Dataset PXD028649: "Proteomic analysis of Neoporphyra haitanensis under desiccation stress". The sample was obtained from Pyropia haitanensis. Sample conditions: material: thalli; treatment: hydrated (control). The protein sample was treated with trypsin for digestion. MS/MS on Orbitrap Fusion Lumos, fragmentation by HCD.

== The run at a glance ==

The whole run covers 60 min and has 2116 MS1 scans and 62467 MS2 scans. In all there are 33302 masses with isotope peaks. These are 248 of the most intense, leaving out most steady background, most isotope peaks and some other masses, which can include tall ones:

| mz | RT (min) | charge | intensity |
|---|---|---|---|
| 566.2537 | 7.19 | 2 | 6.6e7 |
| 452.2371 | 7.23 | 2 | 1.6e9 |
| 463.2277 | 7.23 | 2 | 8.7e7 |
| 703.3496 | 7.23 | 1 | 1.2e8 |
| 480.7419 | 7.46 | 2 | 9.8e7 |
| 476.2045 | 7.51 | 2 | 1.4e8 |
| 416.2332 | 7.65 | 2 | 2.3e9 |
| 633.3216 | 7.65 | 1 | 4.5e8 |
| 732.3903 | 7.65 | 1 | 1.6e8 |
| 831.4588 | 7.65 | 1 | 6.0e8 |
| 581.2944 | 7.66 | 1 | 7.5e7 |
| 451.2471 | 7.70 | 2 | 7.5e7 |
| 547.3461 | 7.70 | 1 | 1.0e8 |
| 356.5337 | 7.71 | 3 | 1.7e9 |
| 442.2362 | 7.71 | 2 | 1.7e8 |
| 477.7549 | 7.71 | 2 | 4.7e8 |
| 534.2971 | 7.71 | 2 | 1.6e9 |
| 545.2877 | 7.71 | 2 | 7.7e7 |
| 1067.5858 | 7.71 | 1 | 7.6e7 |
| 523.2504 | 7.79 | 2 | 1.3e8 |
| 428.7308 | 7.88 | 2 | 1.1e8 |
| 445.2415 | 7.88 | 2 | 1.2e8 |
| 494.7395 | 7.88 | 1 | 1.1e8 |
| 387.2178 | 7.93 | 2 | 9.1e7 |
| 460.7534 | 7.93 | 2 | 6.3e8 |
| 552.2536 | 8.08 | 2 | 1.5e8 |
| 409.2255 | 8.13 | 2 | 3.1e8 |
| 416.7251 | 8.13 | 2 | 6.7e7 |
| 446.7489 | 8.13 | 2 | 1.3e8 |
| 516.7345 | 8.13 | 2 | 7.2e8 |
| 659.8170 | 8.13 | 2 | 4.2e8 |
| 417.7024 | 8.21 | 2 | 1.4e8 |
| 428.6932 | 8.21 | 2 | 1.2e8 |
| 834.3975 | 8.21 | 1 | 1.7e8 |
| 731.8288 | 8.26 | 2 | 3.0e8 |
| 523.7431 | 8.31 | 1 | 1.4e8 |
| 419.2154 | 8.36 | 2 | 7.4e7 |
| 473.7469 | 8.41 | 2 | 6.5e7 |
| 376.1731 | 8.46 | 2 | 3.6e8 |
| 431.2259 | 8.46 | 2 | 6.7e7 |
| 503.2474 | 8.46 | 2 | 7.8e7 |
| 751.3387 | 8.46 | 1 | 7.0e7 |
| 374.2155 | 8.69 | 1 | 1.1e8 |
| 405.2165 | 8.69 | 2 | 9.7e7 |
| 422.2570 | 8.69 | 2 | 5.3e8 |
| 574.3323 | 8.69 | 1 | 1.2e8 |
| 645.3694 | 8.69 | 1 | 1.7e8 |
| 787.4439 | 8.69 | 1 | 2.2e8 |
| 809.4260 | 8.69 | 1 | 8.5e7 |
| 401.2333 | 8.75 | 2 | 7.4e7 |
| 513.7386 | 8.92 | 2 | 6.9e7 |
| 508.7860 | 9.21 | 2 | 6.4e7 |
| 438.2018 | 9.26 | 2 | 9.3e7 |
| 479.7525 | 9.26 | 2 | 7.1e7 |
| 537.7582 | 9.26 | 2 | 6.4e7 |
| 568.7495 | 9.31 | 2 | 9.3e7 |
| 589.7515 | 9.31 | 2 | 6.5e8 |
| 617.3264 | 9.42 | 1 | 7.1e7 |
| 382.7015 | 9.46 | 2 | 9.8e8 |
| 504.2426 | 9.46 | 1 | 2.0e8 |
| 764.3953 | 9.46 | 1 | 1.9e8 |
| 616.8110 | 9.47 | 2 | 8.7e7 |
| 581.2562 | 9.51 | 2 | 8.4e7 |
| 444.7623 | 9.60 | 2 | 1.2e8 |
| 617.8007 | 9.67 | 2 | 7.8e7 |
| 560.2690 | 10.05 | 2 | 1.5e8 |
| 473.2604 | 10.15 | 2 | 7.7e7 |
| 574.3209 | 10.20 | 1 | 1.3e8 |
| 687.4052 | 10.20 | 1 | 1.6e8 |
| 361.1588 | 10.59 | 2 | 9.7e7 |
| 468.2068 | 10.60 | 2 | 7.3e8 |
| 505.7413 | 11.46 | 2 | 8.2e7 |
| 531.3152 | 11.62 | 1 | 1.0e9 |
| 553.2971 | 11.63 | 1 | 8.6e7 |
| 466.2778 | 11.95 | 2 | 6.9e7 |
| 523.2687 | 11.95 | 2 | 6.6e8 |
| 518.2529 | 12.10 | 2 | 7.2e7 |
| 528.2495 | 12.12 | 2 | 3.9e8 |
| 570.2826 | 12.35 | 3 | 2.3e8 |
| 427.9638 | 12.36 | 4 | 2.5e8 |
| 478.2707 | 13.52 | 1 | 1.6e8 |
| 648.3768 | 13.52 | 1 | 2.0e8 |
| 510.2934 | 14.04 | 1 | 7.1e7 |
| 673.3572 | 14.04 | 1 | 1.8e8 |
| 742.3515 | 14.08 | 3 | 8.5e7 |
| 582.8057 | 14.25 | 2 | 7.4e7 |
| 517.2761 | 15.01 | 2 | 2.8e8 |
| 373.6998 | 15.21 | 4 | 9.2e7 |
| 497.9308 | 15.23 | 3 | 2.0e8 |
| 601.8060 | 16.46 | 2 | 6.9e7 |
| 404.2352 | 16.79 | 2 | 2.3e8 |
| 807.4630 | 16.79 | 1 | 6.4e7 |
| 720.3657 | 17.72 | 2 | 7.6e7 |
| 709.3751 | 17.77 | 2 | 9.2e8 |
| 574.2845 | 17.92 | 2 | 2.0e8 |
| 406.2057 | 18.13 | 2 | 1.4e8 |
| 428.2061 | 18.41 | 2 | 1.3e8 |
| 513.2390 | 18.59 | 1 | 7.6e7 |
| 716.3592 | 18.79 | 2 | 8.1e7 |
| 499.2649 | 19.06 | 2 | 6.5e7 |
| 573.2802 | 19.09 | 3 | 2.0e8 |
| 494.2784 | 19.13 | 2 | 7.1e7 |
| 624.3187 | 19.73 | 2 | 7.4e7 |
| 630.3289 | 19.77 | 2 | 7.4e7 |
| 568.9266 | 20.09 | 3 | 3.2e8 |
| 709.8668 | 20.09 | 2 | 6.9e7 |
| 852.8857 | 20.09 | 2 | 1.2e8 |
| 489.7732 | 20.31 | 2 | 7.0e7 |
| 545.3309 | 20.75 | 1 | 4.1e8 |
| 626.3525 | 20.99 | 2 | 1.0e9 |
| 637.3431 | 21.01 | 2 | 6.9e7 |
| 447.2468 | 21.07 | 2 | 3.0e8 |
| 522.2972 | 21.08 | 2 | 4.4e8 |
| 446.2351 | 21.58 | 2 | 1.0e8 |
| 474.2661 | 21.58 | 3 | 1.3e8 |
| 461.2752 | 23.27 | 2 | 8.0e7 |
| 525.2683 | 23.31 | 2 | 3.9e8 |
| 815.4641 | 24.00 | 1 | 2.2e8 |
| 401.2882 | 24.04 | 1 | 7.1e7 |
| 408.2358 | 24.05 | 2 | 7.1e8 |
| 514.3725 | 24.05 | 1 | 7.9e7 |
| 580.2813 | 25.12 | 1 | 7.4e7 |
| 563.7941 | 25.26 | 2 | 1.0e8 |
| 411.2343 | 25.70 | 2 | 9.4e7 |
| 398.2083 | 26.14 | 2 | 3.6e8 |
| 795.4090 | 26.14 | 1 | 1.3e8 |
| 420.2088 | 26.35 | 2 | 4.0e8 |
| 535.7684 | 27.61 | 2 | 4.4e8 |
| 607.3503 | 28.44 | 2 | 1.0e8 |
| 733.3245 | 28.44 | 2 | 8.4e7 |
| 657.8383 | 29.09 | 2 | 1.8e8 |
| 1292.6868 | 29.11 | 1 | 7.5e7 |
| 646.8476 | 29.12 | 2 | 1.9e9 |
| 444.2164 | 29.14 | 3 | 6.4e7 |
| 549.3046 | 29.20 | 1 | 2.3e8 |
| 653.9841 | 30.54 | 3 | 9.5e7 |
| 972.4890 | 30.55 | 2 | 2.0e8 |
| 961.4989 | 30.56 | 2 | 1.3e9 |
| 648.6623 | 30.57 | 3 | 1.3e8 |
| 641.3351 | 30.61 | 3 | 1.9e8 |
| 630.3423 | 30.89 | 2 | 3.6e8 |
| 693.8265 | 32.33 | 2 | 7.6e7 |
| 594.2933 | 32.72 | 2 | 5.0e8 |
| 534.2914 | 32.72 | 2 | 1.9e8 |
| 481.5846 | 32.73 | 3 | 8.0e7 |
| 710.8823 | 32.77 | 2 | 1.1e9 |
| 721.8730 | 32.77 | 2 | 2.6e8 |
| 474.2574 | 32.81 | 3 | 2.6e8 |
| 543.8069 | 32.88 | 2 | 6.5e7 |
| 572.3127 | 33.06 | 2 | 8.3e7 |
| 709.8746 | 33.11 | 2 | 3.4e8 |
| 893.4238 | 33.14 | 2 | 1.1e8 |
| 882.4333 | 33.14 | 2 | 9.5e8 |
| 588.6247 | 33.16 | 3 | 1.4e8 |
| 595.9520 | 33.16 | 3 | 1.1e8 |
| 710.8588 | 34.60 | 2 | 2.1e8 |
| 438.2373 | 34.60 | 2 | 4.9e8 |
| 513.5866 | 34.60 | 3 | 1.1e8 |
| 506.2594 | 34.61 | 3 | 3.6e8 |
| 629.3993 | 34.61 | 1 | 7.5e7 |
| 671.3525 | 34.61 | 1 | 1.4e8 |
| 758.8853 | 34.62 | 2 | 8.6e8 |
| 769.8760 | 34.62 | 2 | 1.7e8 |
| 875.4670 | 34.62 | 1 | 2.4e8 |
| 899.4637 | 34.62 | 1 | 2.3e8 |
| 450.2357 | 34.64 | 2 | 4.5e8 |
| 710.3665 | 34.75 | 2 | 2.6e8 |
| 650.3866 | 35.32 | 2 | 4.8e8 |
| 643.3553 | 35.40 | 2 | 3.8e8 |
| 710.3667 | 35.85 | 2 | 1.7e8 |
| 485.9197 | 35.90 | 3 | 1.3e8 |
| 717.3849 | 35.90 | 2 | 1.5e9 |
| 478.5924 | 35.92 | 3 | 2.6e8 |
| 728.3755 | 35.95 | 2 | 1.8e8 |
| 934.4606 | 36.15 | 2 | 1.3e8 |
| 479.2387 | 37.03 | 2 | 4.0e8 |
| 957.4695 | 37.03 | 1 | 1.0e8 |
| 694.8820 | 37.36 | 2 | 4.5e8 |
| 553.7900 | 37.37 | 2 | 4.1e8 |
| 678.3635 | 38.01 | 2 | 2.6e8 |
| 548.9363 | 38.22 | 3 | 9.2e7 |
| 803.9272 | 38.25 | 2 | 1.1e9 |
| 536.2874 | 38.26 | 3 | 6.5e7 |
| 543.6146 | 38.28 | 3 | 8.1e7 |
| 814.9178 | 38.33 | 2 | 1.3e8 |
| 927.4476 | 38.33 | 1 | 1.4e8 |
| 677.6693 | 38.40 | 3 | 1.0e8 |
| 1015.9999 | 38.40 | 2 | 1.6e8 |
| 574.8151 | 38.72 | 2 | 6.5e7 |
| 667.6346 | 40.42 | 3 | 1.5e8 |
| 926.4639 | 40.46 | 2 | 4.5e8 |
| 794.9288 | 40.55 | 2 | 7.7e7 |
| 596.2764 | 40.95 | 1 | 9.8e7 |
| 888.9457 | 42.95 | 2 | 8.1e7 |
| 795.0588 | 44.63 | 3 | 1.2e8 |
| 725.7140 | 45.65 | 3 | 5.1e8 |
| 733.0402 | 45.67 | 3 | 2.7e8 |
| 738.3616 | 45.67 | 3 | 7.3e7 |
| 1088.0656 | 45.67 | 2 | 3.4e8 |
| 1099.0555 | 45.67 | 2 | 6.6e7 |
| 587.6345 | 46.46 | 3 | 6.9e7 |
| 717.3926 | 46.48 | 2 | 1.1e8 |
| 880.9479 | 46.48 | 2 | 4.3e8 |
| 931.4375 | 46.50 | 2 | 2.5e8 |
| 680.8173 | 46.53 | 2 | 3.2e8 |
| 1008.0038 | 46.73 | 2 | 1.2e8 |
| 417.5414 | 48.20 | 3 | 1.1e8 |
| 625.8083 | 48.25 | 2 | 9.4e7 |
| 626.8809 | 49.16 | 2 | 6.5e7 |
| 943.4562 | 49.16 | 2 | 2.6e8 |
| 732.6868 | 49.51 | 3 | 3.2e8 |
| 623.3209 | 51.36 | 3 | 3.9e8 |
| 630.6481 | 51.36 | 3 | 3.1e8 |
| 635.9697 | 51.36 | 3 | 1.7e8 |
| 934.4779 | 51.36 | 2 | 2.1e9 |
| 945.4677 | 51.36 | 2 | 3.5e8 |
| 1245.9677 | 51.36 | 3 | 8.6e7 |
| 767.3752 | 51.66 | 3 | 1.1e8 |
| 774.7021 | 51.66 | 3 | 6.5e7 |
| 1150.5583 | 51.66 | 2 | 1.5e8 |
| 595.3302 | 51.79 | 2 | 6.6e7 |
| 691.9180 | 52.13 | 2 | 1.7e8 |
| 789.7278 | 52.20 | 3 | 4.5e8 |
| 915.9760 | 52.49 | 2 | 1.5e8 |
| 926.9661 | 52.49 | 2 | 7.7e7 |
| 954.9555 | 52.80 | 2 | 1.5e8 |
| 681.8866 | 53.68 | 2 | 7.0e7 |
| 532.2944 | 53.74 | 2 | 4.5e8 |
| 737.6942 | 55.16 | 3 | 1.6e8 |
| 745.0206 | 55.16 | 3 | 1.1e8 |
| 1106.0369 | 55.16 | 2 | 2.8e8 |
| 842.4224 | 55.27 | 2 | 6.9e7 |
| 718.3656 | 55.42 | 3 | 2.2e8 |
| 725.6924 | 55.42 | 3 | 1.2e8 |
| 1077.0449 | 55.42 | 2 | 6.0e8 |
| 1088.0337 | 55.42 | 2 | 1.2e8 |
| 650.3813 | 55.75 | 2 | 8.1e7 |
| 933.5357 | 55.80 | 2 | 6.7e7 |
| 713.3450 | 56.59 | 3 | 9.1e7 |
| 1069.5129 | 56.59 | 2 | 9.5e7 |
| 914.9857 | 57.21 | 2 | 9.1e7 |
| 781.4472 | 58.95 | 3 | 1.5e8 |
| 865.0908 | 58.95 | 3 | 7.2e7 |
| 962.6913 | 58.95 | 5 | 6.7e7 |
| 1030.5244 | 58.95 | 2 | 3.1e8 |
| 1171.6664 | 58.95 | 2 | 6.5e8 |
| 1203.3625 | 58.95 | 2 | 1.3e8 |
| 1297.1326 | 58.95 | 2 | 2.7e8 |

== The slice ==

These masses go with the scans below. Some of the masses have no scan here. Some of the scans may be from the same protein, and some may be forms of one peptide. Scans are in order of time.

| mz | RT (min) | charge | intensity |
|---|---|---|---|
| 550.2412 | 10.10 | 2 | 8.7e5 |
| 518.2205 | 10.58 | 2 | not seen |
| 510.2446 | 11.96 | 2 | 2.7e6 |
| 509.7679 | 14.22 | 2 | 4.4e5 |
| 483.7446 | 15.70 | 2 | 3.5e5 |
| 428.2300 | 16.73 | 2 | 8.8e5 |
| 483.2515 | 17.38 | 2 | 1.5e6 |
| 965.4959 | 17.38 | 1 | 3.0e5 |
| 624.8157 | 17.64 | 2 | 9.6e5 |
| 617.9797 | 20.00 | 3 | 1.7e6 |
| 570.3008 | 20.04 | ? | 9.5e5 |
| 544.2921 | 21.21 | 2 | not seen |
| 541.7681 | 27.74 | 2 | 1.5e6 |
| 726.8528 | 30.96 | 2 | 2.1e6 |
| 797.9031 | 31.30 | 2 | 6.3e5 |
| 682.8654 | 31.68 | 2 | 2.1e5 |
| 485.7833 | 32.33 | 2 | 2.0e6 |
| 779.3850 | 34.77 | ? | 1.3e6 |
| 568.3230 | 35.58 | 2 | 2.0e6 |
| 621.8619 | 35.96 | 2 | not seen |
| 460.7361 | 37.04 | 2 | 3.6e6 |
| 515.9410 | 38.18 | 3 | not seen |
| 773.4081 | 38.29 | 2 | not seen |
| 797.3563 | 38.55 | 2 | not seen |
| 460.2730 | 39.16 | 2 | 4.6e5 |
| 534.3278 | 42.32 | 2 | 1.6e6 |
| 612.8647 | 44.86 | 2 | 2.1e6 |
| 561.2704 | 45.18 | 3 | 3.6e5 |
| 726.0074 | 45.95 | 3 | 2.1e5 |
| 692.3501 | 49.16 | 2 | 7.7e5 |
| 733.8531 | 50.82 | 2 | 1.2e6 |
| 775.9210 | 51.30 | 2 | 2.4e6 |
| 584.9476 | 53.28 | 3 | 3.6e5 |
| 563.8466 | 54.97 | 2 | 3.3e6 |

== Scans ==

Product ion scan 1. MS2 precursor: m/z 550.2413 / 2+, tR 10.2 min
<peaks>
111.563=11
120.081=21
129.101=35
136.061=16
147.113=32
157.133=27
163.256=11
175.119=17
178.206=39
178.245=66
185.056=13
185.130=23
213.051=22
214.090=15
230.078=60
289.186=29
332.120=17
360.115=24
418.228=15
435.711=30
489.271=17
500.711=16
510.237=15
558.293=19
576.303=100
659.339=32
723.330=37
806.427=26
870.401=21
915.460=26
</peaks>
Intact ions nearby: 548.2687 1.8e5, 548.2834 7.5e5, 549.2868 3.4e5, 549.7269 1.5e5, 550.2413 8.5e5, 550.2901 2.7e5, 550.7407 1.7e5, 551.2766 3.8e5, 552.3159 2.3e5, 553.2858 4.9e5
Best match: DNFM(ox)SAEAAK, 99%
Source protein: Uncharacterized protein (I4F81_008442, A0ACC3C6S4, Pyropia yezoensis)
Matched peaks:
120.081,Imm-F
129.101,y1-H2O
147.113,y1
213.051,b2-NH3
230.078,b2
289.186,y3
360.115,b3-NH3
418.228,y4
435.711,y8^2
489.271,y5
558.293,y6-H2O
576.303,y6
659.339,y7-CH4SO
723.330,y7
870.401,y8

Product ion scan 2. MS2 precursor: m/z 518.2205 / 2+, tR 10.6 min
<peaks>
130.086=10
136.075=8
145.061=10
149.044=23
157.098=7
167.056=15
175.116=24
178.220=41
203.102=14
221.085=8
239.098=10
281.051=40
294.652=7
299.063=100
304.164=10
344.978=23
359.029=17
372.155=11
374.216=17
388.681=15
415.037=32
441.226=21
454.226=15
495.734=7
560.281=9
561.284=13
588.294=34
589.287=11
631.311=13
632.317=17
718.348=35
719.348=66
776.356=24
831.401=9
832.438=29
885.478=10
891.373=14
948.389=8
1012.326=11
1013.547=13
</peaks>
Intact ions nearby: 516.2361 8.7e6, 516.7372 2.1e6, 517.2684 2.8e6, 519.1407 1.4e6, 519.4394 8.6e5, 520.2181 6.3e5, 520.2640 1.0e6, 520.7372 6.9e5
Best match: SGDGMFHER, 99%
Source protein: Uncharacterized protein (I4F81_012795, A0ACC3CK66, Pyropia yezoensis)
Matched peaks:
145.061,b2
175.116,y1
294.652,y4^2
304.164,y2
388.681,y6^2
441.226,y3
588.294,y4
776.356,y6
891.373,y7
948.389,y8

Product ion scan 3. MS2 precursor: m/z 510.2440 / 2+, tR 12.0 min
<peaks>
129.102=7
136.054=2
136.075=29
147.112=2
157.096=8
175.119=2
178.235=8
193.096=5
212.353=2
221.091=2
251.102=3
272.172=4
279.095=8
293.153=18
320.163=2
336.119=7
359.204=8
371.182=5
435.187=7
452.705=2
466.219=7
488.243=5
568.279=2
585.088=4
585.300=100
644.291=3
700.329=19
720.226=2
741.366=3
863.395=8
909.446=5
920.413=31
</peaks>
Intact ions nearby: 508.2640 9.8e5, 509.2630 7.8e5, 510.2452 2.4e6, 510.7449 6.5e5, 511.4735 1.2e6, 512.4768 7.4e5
Best match: VGYDPESPR, 99%
Source protein: Uncharacterized protein (I4F81_012795, A0ACC3CK66, Pyropia yezoensis)
Matched peaks:
129.102,a2
136.075,Imm-Y
157.096,b2
175.119,y1
193.096,internal GY-CO
221.091,internal GY
251.102,internal YD-CO
272.172,y2
279.095,internal YD
293.153,y5^2
320.163,b3
336.119,internal GYD
359.204,y3
435.187,b4
488.243,y4
568.279,y5-NH3
585.300,y5
700.329,y6
863.395,y7
920.413,y8

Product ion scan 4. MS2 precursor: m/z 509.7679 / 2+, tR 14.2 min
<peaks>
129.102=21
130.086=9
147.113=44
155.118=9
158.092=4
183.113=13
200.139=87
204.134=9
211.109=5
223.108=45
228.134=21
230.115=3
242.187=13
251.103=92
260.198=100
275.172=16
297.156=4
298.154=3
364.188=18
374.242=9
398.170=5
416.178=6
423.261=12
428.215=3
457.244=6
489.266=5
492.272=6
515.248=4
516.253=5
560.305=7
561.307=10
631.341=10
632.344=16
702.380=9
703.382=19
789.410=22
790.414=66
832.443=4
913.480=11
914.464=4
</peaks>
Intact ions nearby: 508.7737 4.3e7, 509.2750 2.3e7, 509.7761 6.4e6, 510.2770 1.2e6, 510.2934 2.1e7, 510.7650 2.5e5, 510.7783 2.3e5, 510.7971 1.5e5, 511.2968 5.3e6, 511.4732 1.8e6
Best match: NATNIDIEK picked at isotope +1, 40%
Source protein: Large ribosomal subunit protein bL9c (rpl9, M9PR02, Pyropia haitanensis), if the peptide is right
Matched peaks:
129.102,y1-H2O
130.086,y1-NH3
147.113,y1
158.092,a2
832.443,y7

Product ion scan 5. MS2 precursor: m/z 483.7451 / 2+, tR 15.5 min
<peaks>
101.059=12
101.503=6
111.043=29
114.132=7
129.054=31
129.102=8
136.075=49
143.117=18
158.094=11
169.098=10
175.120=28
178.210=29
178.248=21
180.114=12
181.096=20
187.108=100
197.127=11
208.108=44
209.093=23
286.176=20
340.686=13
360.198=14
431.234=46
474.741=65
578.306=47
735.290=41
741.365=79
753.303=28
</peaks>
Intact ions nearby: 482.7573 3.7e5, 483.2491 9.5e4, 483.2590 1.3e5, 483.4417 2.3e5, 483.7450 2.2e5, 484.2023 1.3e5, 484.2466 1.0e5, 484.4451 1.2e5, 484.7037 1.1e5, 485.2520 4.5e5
Best match: QPYFANAR, 95%
Source protein: Protein CfxQ homolog (cfxQ, Q1XDQ9, Pyropia yezoensis)
Matched peaks:
136.075,Imm-Y
158.094,y1-NH3
175.120,y1
208.108,b2-H2O
209.093,b2-NH3
360.198,y3
431.234,y4
474.741,precursor-H2O^2
578.306,y5
741.365,y6

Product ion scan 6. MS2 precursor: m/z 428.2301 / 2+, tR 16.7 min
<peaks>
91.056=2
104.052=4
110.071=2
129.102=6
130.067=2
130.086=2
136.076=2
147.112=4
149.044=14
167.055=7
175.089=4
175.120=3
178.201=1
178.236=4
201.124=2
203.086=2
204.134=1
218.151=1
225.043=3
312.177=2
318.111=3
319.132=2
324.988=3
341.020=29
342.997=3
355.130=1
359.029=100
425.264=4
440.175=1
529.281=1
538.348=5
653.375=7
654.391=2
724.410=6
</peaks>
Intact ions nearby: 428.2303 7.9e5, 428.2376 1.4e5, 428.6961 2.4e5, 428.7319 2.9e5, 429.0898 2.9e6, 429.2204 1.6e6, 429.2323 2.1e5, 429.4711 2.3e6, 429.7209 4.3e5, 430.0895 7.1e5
Best match: MADILHR, 99%
Source protein: Protein CfxQ homolog (cfxQ, Q1XDQ9, Pyropia yezoensis)
Matched peaks:
104.052,Imm-M
110.071,Imm-H
175.089,a2
175.120,y1
203.086,b2
312.177,y2
318.111,b3
425.264,y3
538.348,y4
653.375,y5
724.410,y6

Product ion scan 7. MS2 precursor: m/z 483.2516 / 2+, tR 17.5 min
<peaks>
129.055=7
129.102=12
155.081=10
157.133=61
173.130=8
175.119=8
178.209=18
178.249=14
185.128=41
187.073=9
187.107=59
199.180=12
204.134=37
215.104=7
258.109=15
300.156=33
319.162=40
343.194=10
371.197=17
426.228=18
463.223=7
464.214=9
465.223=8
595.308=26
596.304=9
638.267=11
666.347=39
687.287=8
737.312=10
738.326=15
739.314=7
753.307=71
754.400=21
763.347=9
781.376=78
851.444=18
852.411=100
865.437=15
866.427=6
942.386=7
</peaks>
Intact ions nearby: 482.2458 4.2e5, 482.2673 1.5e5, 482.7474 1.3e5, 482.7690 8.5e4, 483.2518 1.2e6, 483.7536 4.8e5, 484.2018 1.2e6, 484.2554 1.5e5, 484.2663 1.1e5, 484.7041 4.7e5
Best match: IADAIYDGK, 99%
Source protein: Small ribosomal subunit protein uS2c (rps2, M9PRR0, Pyropia haitanensis)
Matched peaks:
129.102,y1-H2O
157.133,a2
185.128,b2
187.073,internal AD
187.107,y2-NH3
204.134,y2
258.109,internal ADA
300.156,b3
319.162,y3
371.197,b4
463.223,internal DAIY
464.214,y4-H2O
595.308,y5
666.347,y6
781.376,y7
852.411,y8

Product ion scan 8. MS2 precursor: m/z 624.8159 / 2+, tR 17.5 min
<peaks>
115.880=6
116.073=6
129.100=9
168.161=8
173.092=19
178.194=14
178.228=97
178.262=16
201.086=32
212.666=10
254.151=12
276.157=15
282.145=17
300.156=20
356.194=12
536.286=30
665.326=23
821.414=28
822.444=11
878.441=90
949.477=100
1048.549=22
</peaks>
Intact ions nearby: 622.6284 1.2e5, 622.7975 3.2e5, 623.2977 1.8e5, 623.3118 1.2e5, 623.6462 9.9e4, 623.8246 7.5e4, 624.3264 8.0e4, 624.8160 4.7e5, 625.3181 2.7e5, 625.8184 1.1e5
Best match: EAVAGGVEYPTR, 99%
Source protein: Uncharacterized protein (I4F81_002965, A0ACC3BSH6, Pyropia yezoensis)
Matched peaks:
173.092,a2
201.086,b2
282.145,b3-H2O
300.156,b3
356.194,y3-NH3
536.286,y4
665.326,y5
821.414,y7
878.441,y8
949.477,y9
1048.549,y10

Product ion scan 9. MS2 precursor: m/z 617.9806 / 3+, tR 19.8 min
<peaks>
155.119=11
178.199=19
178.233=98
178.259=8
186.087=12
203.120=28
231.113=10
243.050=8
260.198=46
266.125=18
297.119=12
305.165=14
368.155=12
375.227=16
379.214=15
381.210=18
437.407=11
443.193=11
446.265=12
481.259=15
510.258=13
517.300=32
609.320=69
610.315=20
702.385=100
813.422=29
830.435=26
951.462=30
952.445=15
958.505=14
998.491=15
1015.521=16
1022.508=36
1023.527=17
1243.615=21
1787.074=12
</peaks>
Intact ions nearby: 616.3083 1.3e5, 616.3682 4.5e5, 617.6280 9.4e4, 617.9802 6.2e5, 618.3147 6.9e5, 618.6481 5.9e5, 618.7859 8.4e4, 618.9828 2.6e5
Best match: VMIHQPMGGAQGQAADIK, 99%
Source protein: Uncharacterized protein (I4F81_008442, A0ACC3C6S4, Pyropia yezoensis)
Matched peaks:
186.087,internal QG
203.120,a2
231.113,b2
260.198,y2
266.125,internal HQ
305.165,b5^2
375.227,y3
379.214,internal IHQ
446.265,y4
481.259,b4
517.300,y5
609.320,b5
702.385,y7
813.422,y8-NH3
830.435,y8
951.462,b9
958.505,y10
998.491,y11-NH3
1015.521,y11
1022.508,b10
1243.615,y13

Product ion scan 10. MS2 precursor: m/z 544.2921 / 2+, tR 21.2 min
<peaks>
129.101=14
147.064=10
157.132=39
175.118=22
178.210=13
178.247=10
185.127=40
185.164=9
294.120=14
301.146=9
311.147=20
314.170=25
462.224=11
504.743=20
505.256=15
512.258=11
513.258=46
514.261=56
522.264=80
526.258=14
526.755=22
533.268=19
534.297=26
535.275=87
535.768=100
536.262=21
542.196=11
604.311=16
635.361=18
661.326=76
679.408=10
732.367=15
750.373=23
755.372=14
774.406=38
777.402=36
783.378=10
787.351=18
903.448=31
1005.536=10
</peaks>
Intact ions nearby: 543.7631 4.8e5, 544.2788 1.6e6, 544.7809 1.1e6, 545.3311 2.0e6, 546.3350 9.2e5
Best match: LAEVAAAEASR, 90%
Source protein: Uncharacterized protein (I4F81_006036, A0ACC3C145, Pyropia yezoensis)
Matched peaks:
157.132,a2
175.118,y1
185.127,b2
314.170,b3
462.224,y4
533.268,y5
774.406,y8
903.448,y9

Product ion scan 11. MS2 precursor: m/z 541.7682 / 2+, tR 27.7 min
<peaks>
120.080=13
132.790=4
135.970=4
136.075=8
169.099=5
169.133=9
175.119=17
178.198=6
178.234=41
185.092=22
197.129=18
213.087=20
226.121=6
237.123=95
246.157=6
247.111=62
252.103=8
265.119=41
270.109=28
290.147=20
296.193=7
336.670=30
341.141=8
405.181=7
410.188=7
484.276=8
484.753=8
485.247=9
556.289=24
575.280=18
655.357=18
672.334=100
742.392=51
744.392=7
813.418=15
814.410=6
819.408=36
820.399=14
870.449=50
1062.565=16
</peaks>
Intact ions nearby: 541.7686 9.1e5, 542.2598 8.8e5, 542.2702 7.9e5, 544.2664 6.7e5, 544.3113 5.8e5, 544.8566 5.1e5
Best match: DPGASVAFYR, 99%
Source protein: Uncharacterized protein (I4F81_003260, A0ACC3BS12, Pyropia yezoensis)
Matched peaks:
120.080,Imm-F
136.075,Imm-Y
175.119,y1
185.092,a2
213.087,b2
226.121,internal PGA
252.103,b3-H2O
270.109,b3
341.141,b4
485.247,y3
556.289,y4
655.357,y5
742.392,y6
813.418,y7
870.449,y8

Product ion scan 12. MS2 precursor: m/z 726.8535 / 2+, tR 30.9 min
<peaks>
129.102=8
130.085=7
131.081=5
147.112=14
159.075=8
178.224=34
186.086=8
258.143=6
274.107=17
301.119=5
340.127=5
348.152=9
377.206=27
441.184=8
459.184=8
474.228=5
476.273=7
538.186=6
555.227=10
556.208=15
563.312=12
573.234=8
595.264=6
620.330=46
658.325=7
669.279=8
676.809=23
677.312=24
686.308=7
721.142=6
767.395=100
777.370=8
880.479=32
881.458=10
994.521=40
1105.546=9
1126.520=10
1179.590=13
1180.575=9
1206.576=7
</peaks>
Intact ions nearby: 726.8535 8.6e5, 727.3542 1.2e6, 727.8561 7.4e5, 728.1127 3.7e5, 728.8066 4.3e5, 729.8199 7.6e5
Best match: TGDGQNIFGSVTEK, 99%
Source protein: Large ribosomal subunit protein bL9c (rpl9, M9PR02, Pyropia haitanensis)
Matched peaks:
129.102,y1-H2O
130.085,y1-NH3
131.081,a2
147.112,y1
159.075,b2
186.086,internal GQ
258.143,y2-H2O
274.107,b3
377.206,y3
459.184,b5
476.273,y4
556.208,b6-NH3
563.312,y5
573.234,b6
620.330,y6
669.279,b7-NH3
686.308,b7
767.395,y7
880.479,y8
994.521,y9
1105.546,y10-NH3
1179.590,y11

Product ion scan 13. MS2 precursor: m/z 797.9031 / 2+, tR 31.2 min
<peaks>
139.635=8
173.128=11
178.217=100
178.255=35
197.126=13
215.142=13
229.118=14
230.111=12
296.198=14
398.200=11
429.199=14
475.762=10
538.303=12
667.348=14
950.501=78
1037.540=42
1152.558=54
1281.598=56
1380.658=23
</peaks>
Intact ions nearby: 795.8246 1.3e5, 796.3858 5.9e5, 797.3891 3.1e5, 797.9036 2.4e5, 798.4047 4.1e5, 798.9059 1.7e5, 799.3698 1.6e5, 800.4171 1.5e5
Best match: LTVEDSPSVEYVTR, 99%
Source protein: Uncharacterized protein (I4F81_009075, A0ACC3C9E3, Pyropia yezoensis)
Matched peaks:
197.126,b2-H2O
215.142,b2
229.118,internal VE
296.198,b3-H2O
475.762,y8^2
538.303,y4
667.348,y5
950.501,y8
1037.540,y9
1152.558,y10
1281.598,y11
1380.658,y12

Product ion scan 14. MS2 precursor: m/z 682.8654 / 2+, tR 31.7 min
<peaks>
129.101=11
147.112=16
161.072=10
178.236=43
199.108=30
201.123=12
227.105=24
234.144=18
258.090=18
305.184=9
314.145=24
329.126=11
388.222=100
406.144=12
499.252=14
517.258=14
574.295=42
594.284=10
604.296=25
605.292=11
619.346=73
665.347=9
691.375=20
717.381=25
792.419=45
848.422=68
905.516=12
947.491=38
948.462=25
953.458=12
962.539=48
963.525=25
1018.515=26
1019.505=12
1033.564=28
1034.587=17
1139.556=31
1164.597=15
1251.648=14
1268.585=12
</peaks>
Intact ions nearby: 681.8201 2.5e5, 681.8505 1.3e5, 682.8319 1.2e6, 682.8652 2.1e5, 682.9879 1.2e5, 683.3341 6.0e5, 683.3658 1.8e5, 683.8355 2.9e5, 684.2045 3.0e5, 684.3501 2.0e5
Best match: ISMAGLTTSTVQR, 99%
Source protein: Uncharacterized protein (I4F81_000181, A0ACC3BI44, Pyropia yezoensis)
Matched peaks:
201.123,b2
574.295,y11-NH3^2
691.375,y6
792.419,y7
905.516,y8
962.539,y9
1033.564,y10
1164.597,y11
1251.648,y12

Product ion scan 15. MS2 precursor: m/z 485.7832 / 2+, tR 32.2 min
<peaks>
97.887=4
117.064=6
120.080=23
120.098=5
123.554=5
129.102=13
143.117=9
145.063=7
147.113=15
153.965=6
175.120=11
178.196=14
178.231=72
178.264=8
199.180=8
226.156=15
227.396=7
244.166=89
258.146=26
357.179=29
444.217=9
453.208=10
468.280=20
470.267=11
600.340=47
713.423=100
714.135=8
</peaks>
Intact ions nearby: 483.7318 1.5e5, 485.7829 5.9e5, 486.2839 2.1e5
Best match: SGIIDQLPK, 90%
Source protein: Small ribosomal subunit protein uS2c (rps2, M9PRR0, Pyropia haitanensis)
Matched peaks:
117.064,a2
129.102,y1-H2O
145.063,b2
147.113,y1
226.156,y2-H2O
244.166,y2
258.146,b3
357.179,internal IDQ
468.280,y4-NH3
470.267,internal IIDQ
600.340,y5
713.423,y6

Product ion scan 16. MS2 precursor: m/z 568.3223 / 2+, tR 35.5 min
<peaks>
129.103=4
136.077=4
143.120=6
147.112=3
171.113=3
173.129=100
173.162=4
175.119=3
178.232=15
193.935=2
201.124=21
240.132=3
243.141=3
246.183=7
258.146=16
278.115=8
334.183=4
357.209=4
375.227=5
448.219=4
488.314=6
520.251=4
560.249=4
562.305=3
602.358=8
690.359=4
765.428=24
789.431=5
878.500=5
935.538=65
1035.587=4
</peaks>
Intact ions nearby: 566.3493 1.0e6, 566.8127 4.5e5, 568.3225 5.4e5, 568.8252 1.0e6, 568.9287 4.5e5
Best match: TVGIYNIEVK, 99%
Source protein: Large ribosomal subunit protein bL9c (rpl9, M9PR02, Pyropia haitanensis)
Matched peaks:
129.103,y1-H2O
136.077,Imm-Y
143.120,internal GI-CO
147.112,y1
171.113,internal GI
173.129,a2
201.124,b2
240.132,b3-H2O
246.183,y2
258.146,b3
278.115,internal YN
357.209,y3-H2O
375.227,y3
448.219,internal GIYN
488.314,y4
602.358,y5
765.428,y6
878.500,y7
935.538,y8

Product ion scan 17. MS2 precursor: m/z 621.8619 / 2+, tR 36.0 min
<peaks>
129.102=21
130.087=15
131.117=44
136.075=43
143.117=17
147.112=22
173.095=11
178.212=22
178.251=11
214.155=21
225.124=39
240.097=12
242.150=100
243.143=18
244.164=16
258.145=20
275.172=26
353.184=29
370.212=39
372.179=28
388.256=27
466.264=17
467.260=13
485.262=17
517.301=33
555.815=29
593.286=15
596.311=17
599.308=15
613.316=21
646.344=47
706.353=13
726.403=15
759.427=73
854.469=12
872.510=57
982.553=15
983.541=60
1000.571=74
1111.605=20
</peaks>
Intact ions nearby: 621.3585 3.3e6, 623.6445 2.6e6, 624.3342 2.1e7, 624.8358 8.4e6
Best match: IQQLLEEIQK picked at isotope +1, 99%
Source protein: Large ribosomal subunit protein bL9c (rpl9, M9PR02, Pyropia haitanensis)
Matched peaks:
129.102,y1-H2O
130.087,y1-NH3
147.112,y1
214.155,a2
225.124,b2-NH3
242.150,b2
258.145,y2-NH3
275.172,y2
353.184,b3-NH3
370.212,b3
372.179,internal LEE
388.256,y3
466.264,b4-NH3
485.262,internal LLEE
517.301,y4
555.815,y9-H2O^2
646.344,y5
759.427,y6
854.469,b7
872.510,y7
982.553,y8-H2O
983.541,y8-NH3
1000.571,y8
1111.605,y9-NH3

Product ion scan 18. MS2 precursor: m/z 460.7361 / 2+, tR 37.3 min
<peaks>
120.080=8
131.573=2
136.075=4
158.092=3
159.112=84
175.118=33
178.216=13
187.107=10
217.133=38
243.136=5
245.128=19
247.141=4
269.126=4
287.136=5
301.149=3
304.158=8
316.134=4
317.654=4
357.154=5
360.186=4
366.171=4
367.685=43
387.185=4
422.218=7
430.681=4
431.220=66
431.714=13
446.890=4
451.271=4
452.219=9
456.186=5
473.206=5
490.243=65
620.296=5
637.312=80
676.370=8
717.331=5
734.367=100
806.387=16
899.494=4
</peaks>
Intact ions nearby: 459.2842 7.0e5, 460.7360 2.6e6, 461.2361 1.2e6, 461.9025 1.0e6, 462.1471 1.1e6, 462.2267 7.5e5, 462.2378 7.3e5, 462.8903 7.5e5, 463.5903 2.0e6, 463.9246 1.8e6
Best match: SVPFWER, 99%
Source protein: Uncharacterized protein (I4F81_011274, A0ACC3CG85, Pyropia yezoensis)
Matched peaks:
120.080,Imm-F
158.092,y1-NH3
159.112,a2
175.118,y1
187.107,b2
217.133,internal PF-CO
245.128,internal PF
287.136,y2-NH3
304.158,y2
367.685,y5^2
452.219,precursor-NH3^2
473.206,y3-NH3
490.243,y3
637.312,y4
717.331,y5-NH3
734.367,y5

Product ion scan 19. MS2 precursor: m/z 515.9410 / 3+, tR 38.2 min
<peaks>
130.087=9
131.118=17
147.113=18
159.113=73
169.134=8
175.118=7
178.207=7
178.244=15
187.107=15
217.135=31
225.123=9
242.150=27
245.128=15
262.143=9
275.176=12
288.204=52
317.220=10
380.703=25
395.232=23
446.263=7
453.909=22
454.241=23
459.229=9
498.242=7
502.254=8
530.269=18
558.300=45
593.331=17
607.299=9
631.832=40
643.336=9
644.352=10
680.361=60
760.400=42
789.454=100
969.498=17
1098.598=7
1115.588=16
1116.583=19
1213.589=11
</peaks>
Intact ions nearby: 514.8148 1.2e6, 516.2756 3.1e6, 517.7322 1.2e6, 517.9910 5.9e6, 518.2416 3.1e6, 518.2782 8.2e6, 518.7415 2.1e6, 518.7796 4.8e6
Against scan 18, this peptide measures about 625.34 Da heavier. Recurring here: that scan's b2. Moved by the same mass, divided by the ion's charge: that scan's y3 to 1115.588 (y9 here), y5^2 to 680.361 (y11^2 here).
Best match: SVPFWERPATLDK, 99%
Source protein: Uncharacterized protein (I4F81_011274, A0ACC3CG85, Pyropia yezoensis)
Matched peaks:
130.087,y1-NH3
147.113,y1
159.113,a2
187.107,b2
262.143,y2
453.909,y11^3
454.241,internal ERPA
558.300,y9^2
631.832,y10^2
644.352,y6
680.361,y11^2
1115.588,y9
1116.583,y9+i

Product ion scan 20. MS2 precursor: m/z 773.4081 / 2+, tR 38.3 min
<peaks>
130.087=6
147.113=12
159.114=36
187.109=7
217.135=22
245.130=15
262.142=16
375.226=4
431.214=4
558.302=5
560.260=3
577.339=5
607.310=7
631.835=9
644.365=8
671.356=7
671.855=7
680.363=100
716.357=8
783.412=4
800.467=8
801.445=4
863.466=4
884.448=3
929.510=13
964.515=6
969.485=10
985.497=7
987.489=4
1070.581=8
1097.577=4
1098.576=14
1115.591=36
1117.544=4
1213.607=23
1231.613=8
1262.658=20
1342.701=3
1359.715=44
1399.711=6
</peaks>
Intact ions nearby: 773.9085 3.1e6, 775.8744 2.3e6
The same neutral mass as scan 19, at another charge and at about the same time. The peaks in common include that scan's b2, y1, y2, y6, y9, y9^2, y10^2 and y11^2.
Best match: SVPFWERPATLDK, 99%
Source protein: Uncharacterized protein (I4F81_011274, A0ACC3CG85, Pyropia yezoensis)
Matched peaks:
130.087,y1-NH3
147.113,y1
159.114,a2
187.109,b2
217.135,internal PF-CO
245.130,internal PF
262.142,y2
375.226,y3
558.302,y9^2
631.835,y10^2
644.365,y6
671.356,y11-H2O^2
671.855,y11-H2O^2+i
680.363,y11^2
716.357,internal PFWER
800.467,y7
884.448,b7-H2O
929.510,y8
1097.577,y9-H2O
1115.591,y9
1262.658,y10
1359.715,y11
1399.711,b12

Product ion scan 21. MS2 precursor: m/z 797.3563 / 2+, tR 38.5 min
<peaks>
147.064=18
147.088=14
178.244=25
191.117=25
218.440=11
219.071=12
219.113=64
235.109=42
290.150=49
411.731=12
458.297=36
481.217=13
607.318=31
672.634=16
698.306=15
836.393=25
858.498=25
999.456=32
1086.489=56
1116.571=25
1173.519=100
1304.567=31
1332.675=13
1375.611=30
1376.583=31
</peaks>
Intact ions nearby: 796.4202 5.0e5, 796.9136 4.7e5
Best match: FAAMSSYNDEGVFR, 99%
Source protein: Uncharacterized protein (I4F81_003829, A0ACC3BU13, Pyropia yezoensis)
Matched peaks:
191.117,a2
219.113,b2
290.150,b3
607.318,y5
836.393,y7
999.456,y8
1086.489,y9
1173.519,y10
1304.567,y11
1375.611,y12

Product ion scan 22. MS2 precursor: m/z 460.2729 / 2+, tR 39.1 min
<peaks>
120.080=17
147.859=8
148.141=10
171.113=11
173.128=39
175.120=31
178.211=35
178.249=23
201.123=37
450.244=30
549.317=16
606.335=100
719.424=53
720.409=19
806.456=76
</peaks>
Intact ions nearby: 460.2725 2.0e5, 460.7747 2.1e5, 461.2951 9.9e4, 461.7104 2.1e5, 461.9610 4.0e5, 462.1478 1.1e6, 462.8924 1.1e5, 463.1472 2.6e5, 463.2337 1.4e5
Best match: ISLGVGAFR, 99%
Source protein: Uncharacterized protein (I4F81_000181, A0ACC3BI44, Pyropia yezoensis)
Matched peaks:
120.080,Imm-F
171.113,internal LG
173.128,a2
175.120,y1
201.123,b2
450.244,y4
549.317,y5
606.335,y6
719.424,y7
806.456,y8

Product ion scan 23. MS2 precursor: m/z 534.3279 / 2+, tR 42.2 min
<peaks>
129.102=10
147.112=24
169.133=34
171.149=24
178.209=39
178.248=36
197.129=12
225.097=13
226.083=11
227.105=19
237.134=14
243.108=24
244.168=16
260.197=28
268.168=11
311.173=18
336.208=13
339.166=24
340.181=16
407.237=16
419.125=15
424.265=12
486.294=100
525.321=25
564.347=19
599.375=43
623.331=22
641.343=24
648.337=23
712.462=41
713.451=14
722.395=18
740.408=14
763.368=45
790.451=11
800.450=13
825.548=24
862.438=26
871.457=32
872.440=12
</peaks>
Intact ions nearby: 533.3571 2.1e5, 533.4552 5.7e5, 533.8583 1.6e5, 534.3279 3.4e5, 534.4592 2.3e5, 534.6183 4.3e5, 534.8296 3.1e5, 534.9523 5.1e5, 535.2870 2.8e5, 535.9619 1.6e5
Best match: QNILLPEIK, 99%
Source protein: Large ribosomal subunit protein bL9c (rpl9, M9PR02, Pyropia haitanensis)
Matched peaks:
129.102,y1-H2O
147.112,y1
225.097,b2-H2O
226.083,b2-NH3
227.105,internal PE
243.108,b2
260.197,y2
339.166,b3-NH3
486.294,y4
525.321,precursor-H2O^2
564.347,b5-H2O
599.375,y5
712.462,y6
790.451,b7-H2O
825.548,y7

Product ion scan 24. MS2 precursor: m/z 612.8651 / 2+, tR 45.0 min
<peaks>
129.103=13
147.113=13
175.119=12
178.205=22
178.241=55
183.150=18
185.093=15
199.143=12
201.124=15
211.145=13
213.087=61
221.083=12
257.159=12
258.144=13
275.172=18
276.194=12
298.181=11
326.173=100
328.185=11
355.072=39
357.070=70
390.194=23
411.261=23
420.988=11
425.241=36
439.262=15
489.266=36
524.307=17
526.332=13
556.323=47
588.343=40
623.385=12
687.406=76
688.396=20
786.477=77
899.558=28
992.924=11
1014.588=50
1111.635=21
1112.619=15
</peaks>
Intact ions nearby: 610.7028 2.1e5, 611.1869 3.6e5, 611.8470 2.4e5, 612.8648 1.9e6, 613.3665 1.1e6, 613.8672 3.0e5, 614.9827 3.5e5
Best match: LPDIVVVVDQK, 99%
Source protein: Small ribosomal subunit protein uS2c (rps2, M9PRR0, Pyropia haitanensis)
Matched peaks:
129.103,y1-H2O
147.113,y1
183.150,a2
185.093,internal PD-CO
199.143,internal VV
211.145,b2
213.087,internal PD
258.144,y2-NH3
275.172,y2
298.181,a3
326.173,b3
390.194,y3
411.261,a4
425.241,internal PDIV
439.262,b4
489.266,y4
524.307,internal PDIVV
556.323,y10^2
588.343,y5
687.406,y6
786.477,y7
899.558,y8
1014.588,y9
1111.635,y10

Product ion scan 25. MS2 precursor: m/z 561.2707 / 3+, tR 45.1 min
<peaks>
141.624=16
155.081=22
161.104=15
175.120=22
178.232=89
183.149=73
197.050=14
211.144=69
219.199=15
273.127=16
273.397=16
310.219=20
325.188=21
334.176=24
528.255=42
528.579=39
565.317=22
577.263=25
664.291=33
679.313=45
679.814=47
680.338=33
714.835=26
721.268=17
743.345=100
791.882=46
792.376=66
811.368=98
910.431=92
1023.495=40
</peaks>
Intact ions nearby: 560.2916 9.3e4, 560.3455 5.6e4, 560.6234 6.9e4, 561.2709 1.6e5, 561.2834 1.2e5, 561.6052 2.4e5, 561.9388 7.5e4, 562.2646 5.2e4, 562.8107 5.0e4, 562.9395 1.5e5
Best match: VPGAPSADWVDIYNR with a sodium ion in place of a proton (+21.982 Da) (unlocalised), 90%
Source protein: Uncharacterized protein (I4F81_008442, A0ACC3C6S4, Pyropia yezoensis)
Matched peaks:
175.120,y1
325.188,b4
565.317,y4
679.313,y11^2
679.814,y11^2+i
680.338,y5
714.835,y12^2
743.345,y13^2
791.882,y14^2

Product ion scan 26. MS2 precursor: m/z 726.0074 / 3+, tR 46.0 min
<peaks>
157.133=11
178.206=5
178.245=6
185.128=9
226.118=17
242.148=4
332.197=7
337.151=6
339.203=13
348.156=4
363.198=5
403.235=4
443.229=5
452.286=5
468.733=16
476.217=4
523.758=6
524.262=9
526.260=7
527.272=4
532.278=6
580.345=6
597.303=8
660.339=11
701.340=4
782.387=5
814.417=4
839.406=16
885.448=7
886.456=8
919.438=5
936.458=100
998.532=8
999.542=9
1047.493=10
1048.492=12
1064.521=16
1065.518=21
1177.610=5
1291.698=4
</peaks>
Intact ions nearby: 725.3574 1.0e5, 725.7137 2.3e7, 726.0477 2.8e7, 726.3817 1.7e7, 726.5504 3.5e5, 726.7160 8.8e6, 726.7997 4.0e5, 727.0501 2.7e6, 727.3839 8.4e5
Best match: no confident match

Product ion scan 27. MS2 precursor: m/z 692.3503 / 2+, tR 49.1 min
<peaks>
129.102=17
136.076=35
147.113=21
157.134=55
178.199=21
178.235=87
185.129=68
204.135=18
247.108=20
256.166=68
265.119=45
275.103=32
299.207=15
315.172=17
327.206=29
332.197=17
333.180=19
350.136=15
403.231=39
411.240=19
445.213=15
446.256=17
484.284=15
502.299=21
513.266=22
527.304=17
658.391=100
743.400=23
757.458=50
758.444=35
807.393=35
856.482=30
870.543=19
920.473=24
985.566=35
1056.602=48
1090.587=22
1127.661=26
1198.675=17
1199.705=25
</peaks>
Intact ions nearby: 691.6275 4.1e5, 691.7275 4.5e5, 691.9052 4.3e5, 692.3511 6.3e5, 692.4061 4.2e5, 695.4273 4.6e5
Best match: EYGLIDM(ox)VIEGK picked at isotope +1, 99%
Source protein: Uncharacterized protein (I4F81_008442, A0ACC3C6S4, Pyropia yezoensis)
Matched peaks:
129.102,y1-H2O
136.076,Imm-Y
147.113,y1
204.135,y2
265.119,a2
275.103,b2-H2O
333.180,y3
350.136,b3
445.213,b4-H2O
743.400,y7-CH4SO
807.393,y7
856.482,y8-CH4SO
920.473,y8
1090.587,y10

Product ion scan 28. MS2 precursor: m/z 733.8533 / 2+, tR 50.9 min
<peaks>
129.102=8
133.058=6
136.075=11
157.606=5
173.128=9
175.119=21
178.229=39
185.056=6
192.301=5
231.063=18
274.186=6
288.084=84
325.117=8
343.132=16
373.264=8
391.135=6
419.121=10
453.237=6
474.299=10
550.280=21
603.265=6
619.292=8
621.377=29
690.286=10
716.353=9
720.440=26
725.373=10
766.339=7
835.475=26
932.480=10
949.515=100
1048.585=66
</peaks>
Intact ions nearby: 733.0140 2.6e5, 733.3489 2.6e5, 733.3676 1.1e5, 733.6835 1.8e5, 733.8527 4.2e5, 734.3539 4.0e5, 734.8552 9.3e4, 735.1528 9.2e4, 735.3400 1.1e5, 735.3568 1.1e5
Best match: DDGMVNDVFTVVR, 99%
Source protein: Uncharacterized protein (I4F81_003829, A0ACC3BU13, Pyropia yezoensis)
Matched peaks:
175.119,y1
231.063,b2
274.186,y2
288.084,b3
419.121,b4
474.299,y4
621.377,y5
720.440,y6
835.475,y7
932.480,y8-NH3
949.515,y8
1048.585,y9

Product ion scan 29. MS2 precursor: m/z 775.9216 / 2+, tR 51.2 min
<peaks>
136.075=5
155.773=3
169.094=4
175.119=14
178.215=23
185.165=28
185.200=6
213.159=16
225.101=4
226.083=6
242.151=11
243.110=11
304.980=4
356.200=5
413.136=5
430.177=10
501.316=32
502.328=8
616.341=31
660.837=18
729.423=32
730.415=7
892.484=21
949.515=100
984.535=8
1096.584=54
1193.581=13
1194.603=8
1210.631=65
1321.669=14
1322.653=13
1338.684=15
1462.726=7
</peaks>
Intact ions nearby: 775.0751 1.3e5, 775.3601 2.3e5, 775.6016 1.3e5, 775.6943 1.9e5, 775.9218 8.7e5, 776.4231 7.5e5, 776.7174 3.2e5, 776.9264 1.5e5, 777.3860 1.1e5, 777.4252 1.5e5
Best match: VLQNFGYLDLNVR, 99%
Source protein: Uncharacterized protein (I4F81_003829, A0ACC3BU13, Pyropia yezoensis)
Matched peaks:
136.075,Imm-Y
175.119,y1
185.165,a2
213.159,b2
242.151,internal LQ
243.110,internal QN
501.316,y4
616.341,y5
660.837,y11-H2O^2
729.423,y6
892.484,y7
949.515,y8
1096.584,y9
1193.581,y10-NH3
1210.631,y10
1321.669,y11-NH3
1338.684,y11

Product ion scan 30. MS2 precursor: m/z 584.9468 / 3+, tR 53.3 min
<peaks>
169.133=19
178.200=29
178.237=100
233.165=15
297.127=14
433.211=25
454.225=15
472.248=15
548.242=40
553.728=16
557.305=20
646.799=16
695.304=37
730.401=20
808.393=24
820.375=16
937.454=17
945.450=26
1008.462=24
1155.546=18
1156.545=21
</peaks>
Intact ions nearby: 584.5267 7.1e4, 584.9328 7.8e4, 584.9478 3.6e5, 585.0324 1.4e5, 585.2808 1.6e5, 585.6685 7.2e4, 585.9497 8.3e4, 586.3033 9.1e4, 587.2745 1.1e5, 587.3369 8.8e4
Best match: LFAEHFAELFDEER, 99%
Source protein: Uncharacterized protein (I4F81_001326, A0ACC3BLU0, Pyropia yezoensis)
Matched peaks:
233.165,a2
433.211,y3
548.242,y4
646.799,y10^2
695.304,y5
808.393,y6
820.375,y13^2
945.450,b8
1008.462,y8
1155.546,y9
1156.545,y9+i

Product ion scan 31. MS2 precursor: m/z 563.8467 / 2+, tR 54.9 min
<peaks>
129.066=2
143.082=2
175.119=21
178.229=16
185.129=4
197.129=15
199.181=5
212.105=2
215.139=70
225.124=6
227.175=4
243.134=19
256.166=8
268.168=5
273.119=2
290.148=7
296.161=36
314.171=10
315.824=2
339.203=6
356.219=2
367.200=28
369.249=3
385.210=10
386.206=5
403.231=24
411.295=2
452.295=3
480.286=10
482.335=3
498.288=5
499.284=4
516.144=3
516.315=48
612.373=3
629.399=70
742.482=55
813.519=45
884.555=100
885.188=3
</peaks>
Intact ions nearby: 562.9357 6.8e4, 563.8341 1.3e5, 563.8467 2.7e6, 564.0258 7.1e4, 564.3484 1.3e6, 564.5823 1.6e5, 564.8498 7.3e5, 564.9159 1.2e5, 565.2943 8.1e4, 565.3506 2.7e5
Best match: EIAALLLIDR, 99%
Source protein: Protein CfxQ homolog (cfxQ, Q1XDQ9, Pyropia yezoensis)
Matched peaks:
143.082,internal AA
175.119,y1
185.129,internal IA
199.181,internal LL-CO
215.139,a2
225.124,b2-H2O
227.175,internal LL
243.134,b2
256.166,internal IAA
273.119,y2-NH3
290.148,y2
296.161,b3-H2O
314.171,b3
367.200,b4-H2O
369.249,internal IAAL
385.210,b4
386.206,y3-NH3
403.231,y3
411.295,internal ALLL
480.286,b5-H2O
498.288,b5
499.284,y4-NH3
516.315,y4
612.373,y5-NH3
629.399,y5
742.482,y6
813.519,y7
884.555,y8

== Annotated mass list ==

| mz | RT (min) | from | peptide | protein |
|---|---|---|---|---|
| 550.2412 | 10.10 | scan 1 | DNFM(ox)SAEAAK | Uncharacterized protein (A0ACC3C6S4) |
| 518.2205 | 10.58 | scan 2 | SGDGMFHER | Uncharacterized protein (A0ACC3CK66) |
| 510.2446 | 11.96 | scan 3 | VGYDPESPR | Uncharacterized protein (A0ACC3CK66) |
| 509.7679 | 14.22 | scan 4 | NATNIDIEK picked at isotope +1 (only a guess) | rpl9, if the peptide is right |
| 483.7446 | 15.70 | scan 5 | QPYFANAR | cfxQ |
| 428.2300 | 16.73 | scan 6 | MADILHR | cfxQ |
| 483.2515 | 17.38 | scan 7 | IADAIYDGK | rps2 |
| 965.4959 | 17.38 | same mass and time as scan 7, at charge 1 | IADAIYDGK | rps2 |
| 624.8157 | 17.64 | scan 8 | EAVAGGVEYPTR | Uncharacterized protein (A0ACC3BSH6) |
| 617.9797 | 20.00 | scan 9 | VMIHQPMGGAQGQAADIK | Uncharacterized protein (A0ACC3C6S4) |
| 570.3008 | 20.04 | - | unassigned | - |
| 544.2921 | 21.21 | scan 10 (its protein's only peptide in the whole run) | LAEVAAAEASR | Uncharacterized protein (A0ACC3C145) (rests on one peptide) |
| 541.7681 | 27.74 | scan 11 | DPGASVAFYR | Uncharacterized protein (A0ACC3BS12) |
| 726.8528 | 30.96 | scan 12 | TGDGQNIFGSVTEK | rpl9 |
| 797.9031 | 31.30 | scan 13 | LTVEDSPSVEYVTR | Uncharacterized protein (A0ACC3C9E3) |
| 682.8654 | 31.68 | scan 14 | ISMAGLTTSTVQR | Uncharacterized protein (A0ACC3BI44) |
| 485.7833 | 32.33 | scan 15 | SGIIDQLPK | rps2 |
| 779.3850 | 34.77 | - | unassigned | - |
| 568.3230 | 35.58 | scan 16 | TVGIYNIEVK | rpl9 |
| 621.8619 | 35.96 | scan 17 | IQQLLEEIQK picked at isotope +1 | rpl9 |
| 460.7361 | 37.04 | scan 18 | SVPFWER | Uncharacterized protein (A0ACC3CG85) |
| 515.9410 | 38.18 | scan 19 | SVPFWERPATLDK | Uncharacterized protein (A0ACC3CG85) |
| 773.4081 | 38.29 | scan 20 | SVPFWERPATLDK | Uncharacterized protein (A0ACC3CG85) |
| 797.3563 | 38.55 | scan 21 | FAAMSSYNDEGVFR | Uncharacterized protein (A0ACC3BU13) |
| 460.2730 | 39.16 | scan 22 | ISLGVGAFR | Uncharacterized protein (A0ACC3BI44) |
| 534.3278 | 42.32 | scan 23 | QNILLPEIK | rpl9 |
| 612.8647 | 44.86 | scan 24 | LPDIVVVVDQK | rps2 |
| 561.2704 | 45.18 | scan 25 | VPGAPSADWVDIYNR plus a sodium ion in place of a proton (+21.982 Da), site not determined | Uncharacterized protein (A0ACC3C6S4) |
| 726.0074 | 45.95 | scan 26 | unassigned | - |
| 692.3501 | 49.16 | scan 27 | EYGLIDM(ox)VIEGK picked at isotope +1 | Uncharacterized protein (A0ACC3C6S4) |
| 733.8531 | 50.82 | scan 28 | DDGMVNDVFTVVR | Uncharacterized protein (A0ACC3BU13) |
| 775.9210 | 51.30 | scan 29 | VLQNFGYLDLNVR | Uncharacterized protein (A0ACC3BU13) |
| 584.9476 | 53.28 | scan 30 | LFAEHFAELFDEER | Uncharacterized protein (A0ACC3BLU0) |
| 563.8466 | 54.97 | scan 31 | EIAALLLIDR | cfxQ |

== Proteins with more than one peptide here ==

- Scans 1, 9, 25 and 27: 4 peptides of Uncharacterized protein (I4F81_008442, A0ACC3C6S4, Pyropia yezoensis). These scans cover residues 57-71, 168-185 and 220-241 of its 245 residues.
- Scans 2 and 3: 2 peptides of Uncharacterized protein (I4F81_012795, A0ACC3CK66, Pyropia yezoensis). These scans cover residues 302-310 and 366-374 of its 438 residues.
- Scans 5, 6 and 31: 3 peptides of Protein CfxQ homolog (cfxQ, Q1XDQ9, Pyropia yezoensis). These scans cover residues 47-56, 89-95 and 244-251 of its 300 residues.
- Scans 7, 15 and 24: 3 peptides of Small ribosomal subunit protein uS2c (rps2, M9PRR0, Pyropia haitanensis). These scans cover residues 123-131, 157-167 and 217-225 of its 242 residues.
- Scans 12, 16, 17 and 23: 4 peptides of Large ribosomal subunit protein bL9c (rpl9, M9PR02, Pyropia haitanensis). These scans cover residues 73-82, 89-102 and 119-137 of its 155 residues. Scan 4 may belong here too.
- Scans 14 and 22: 2 peptides of Uncharacterized protein (I4F81_000181, A0ACC3BI44, Pyropia yezoensis). These scans cover residues 42-50 and 400-412 of its 438 residues.
- Scans 18, 19 and 20: 2 peptides of Uncharacterized protein (I4F81_011274, A0ACC3CG85, Pyropia yezoensis). These scans cover residues 52-64 of its 225 residues.
- Scans 21, 28 and 29: 3 peptides of Uncharacterized protein (I4F81_003829, A0ACC3BU13, Pyropia yezoensis). These scans cover residues 124-136 and 233-259 of its 431 residues.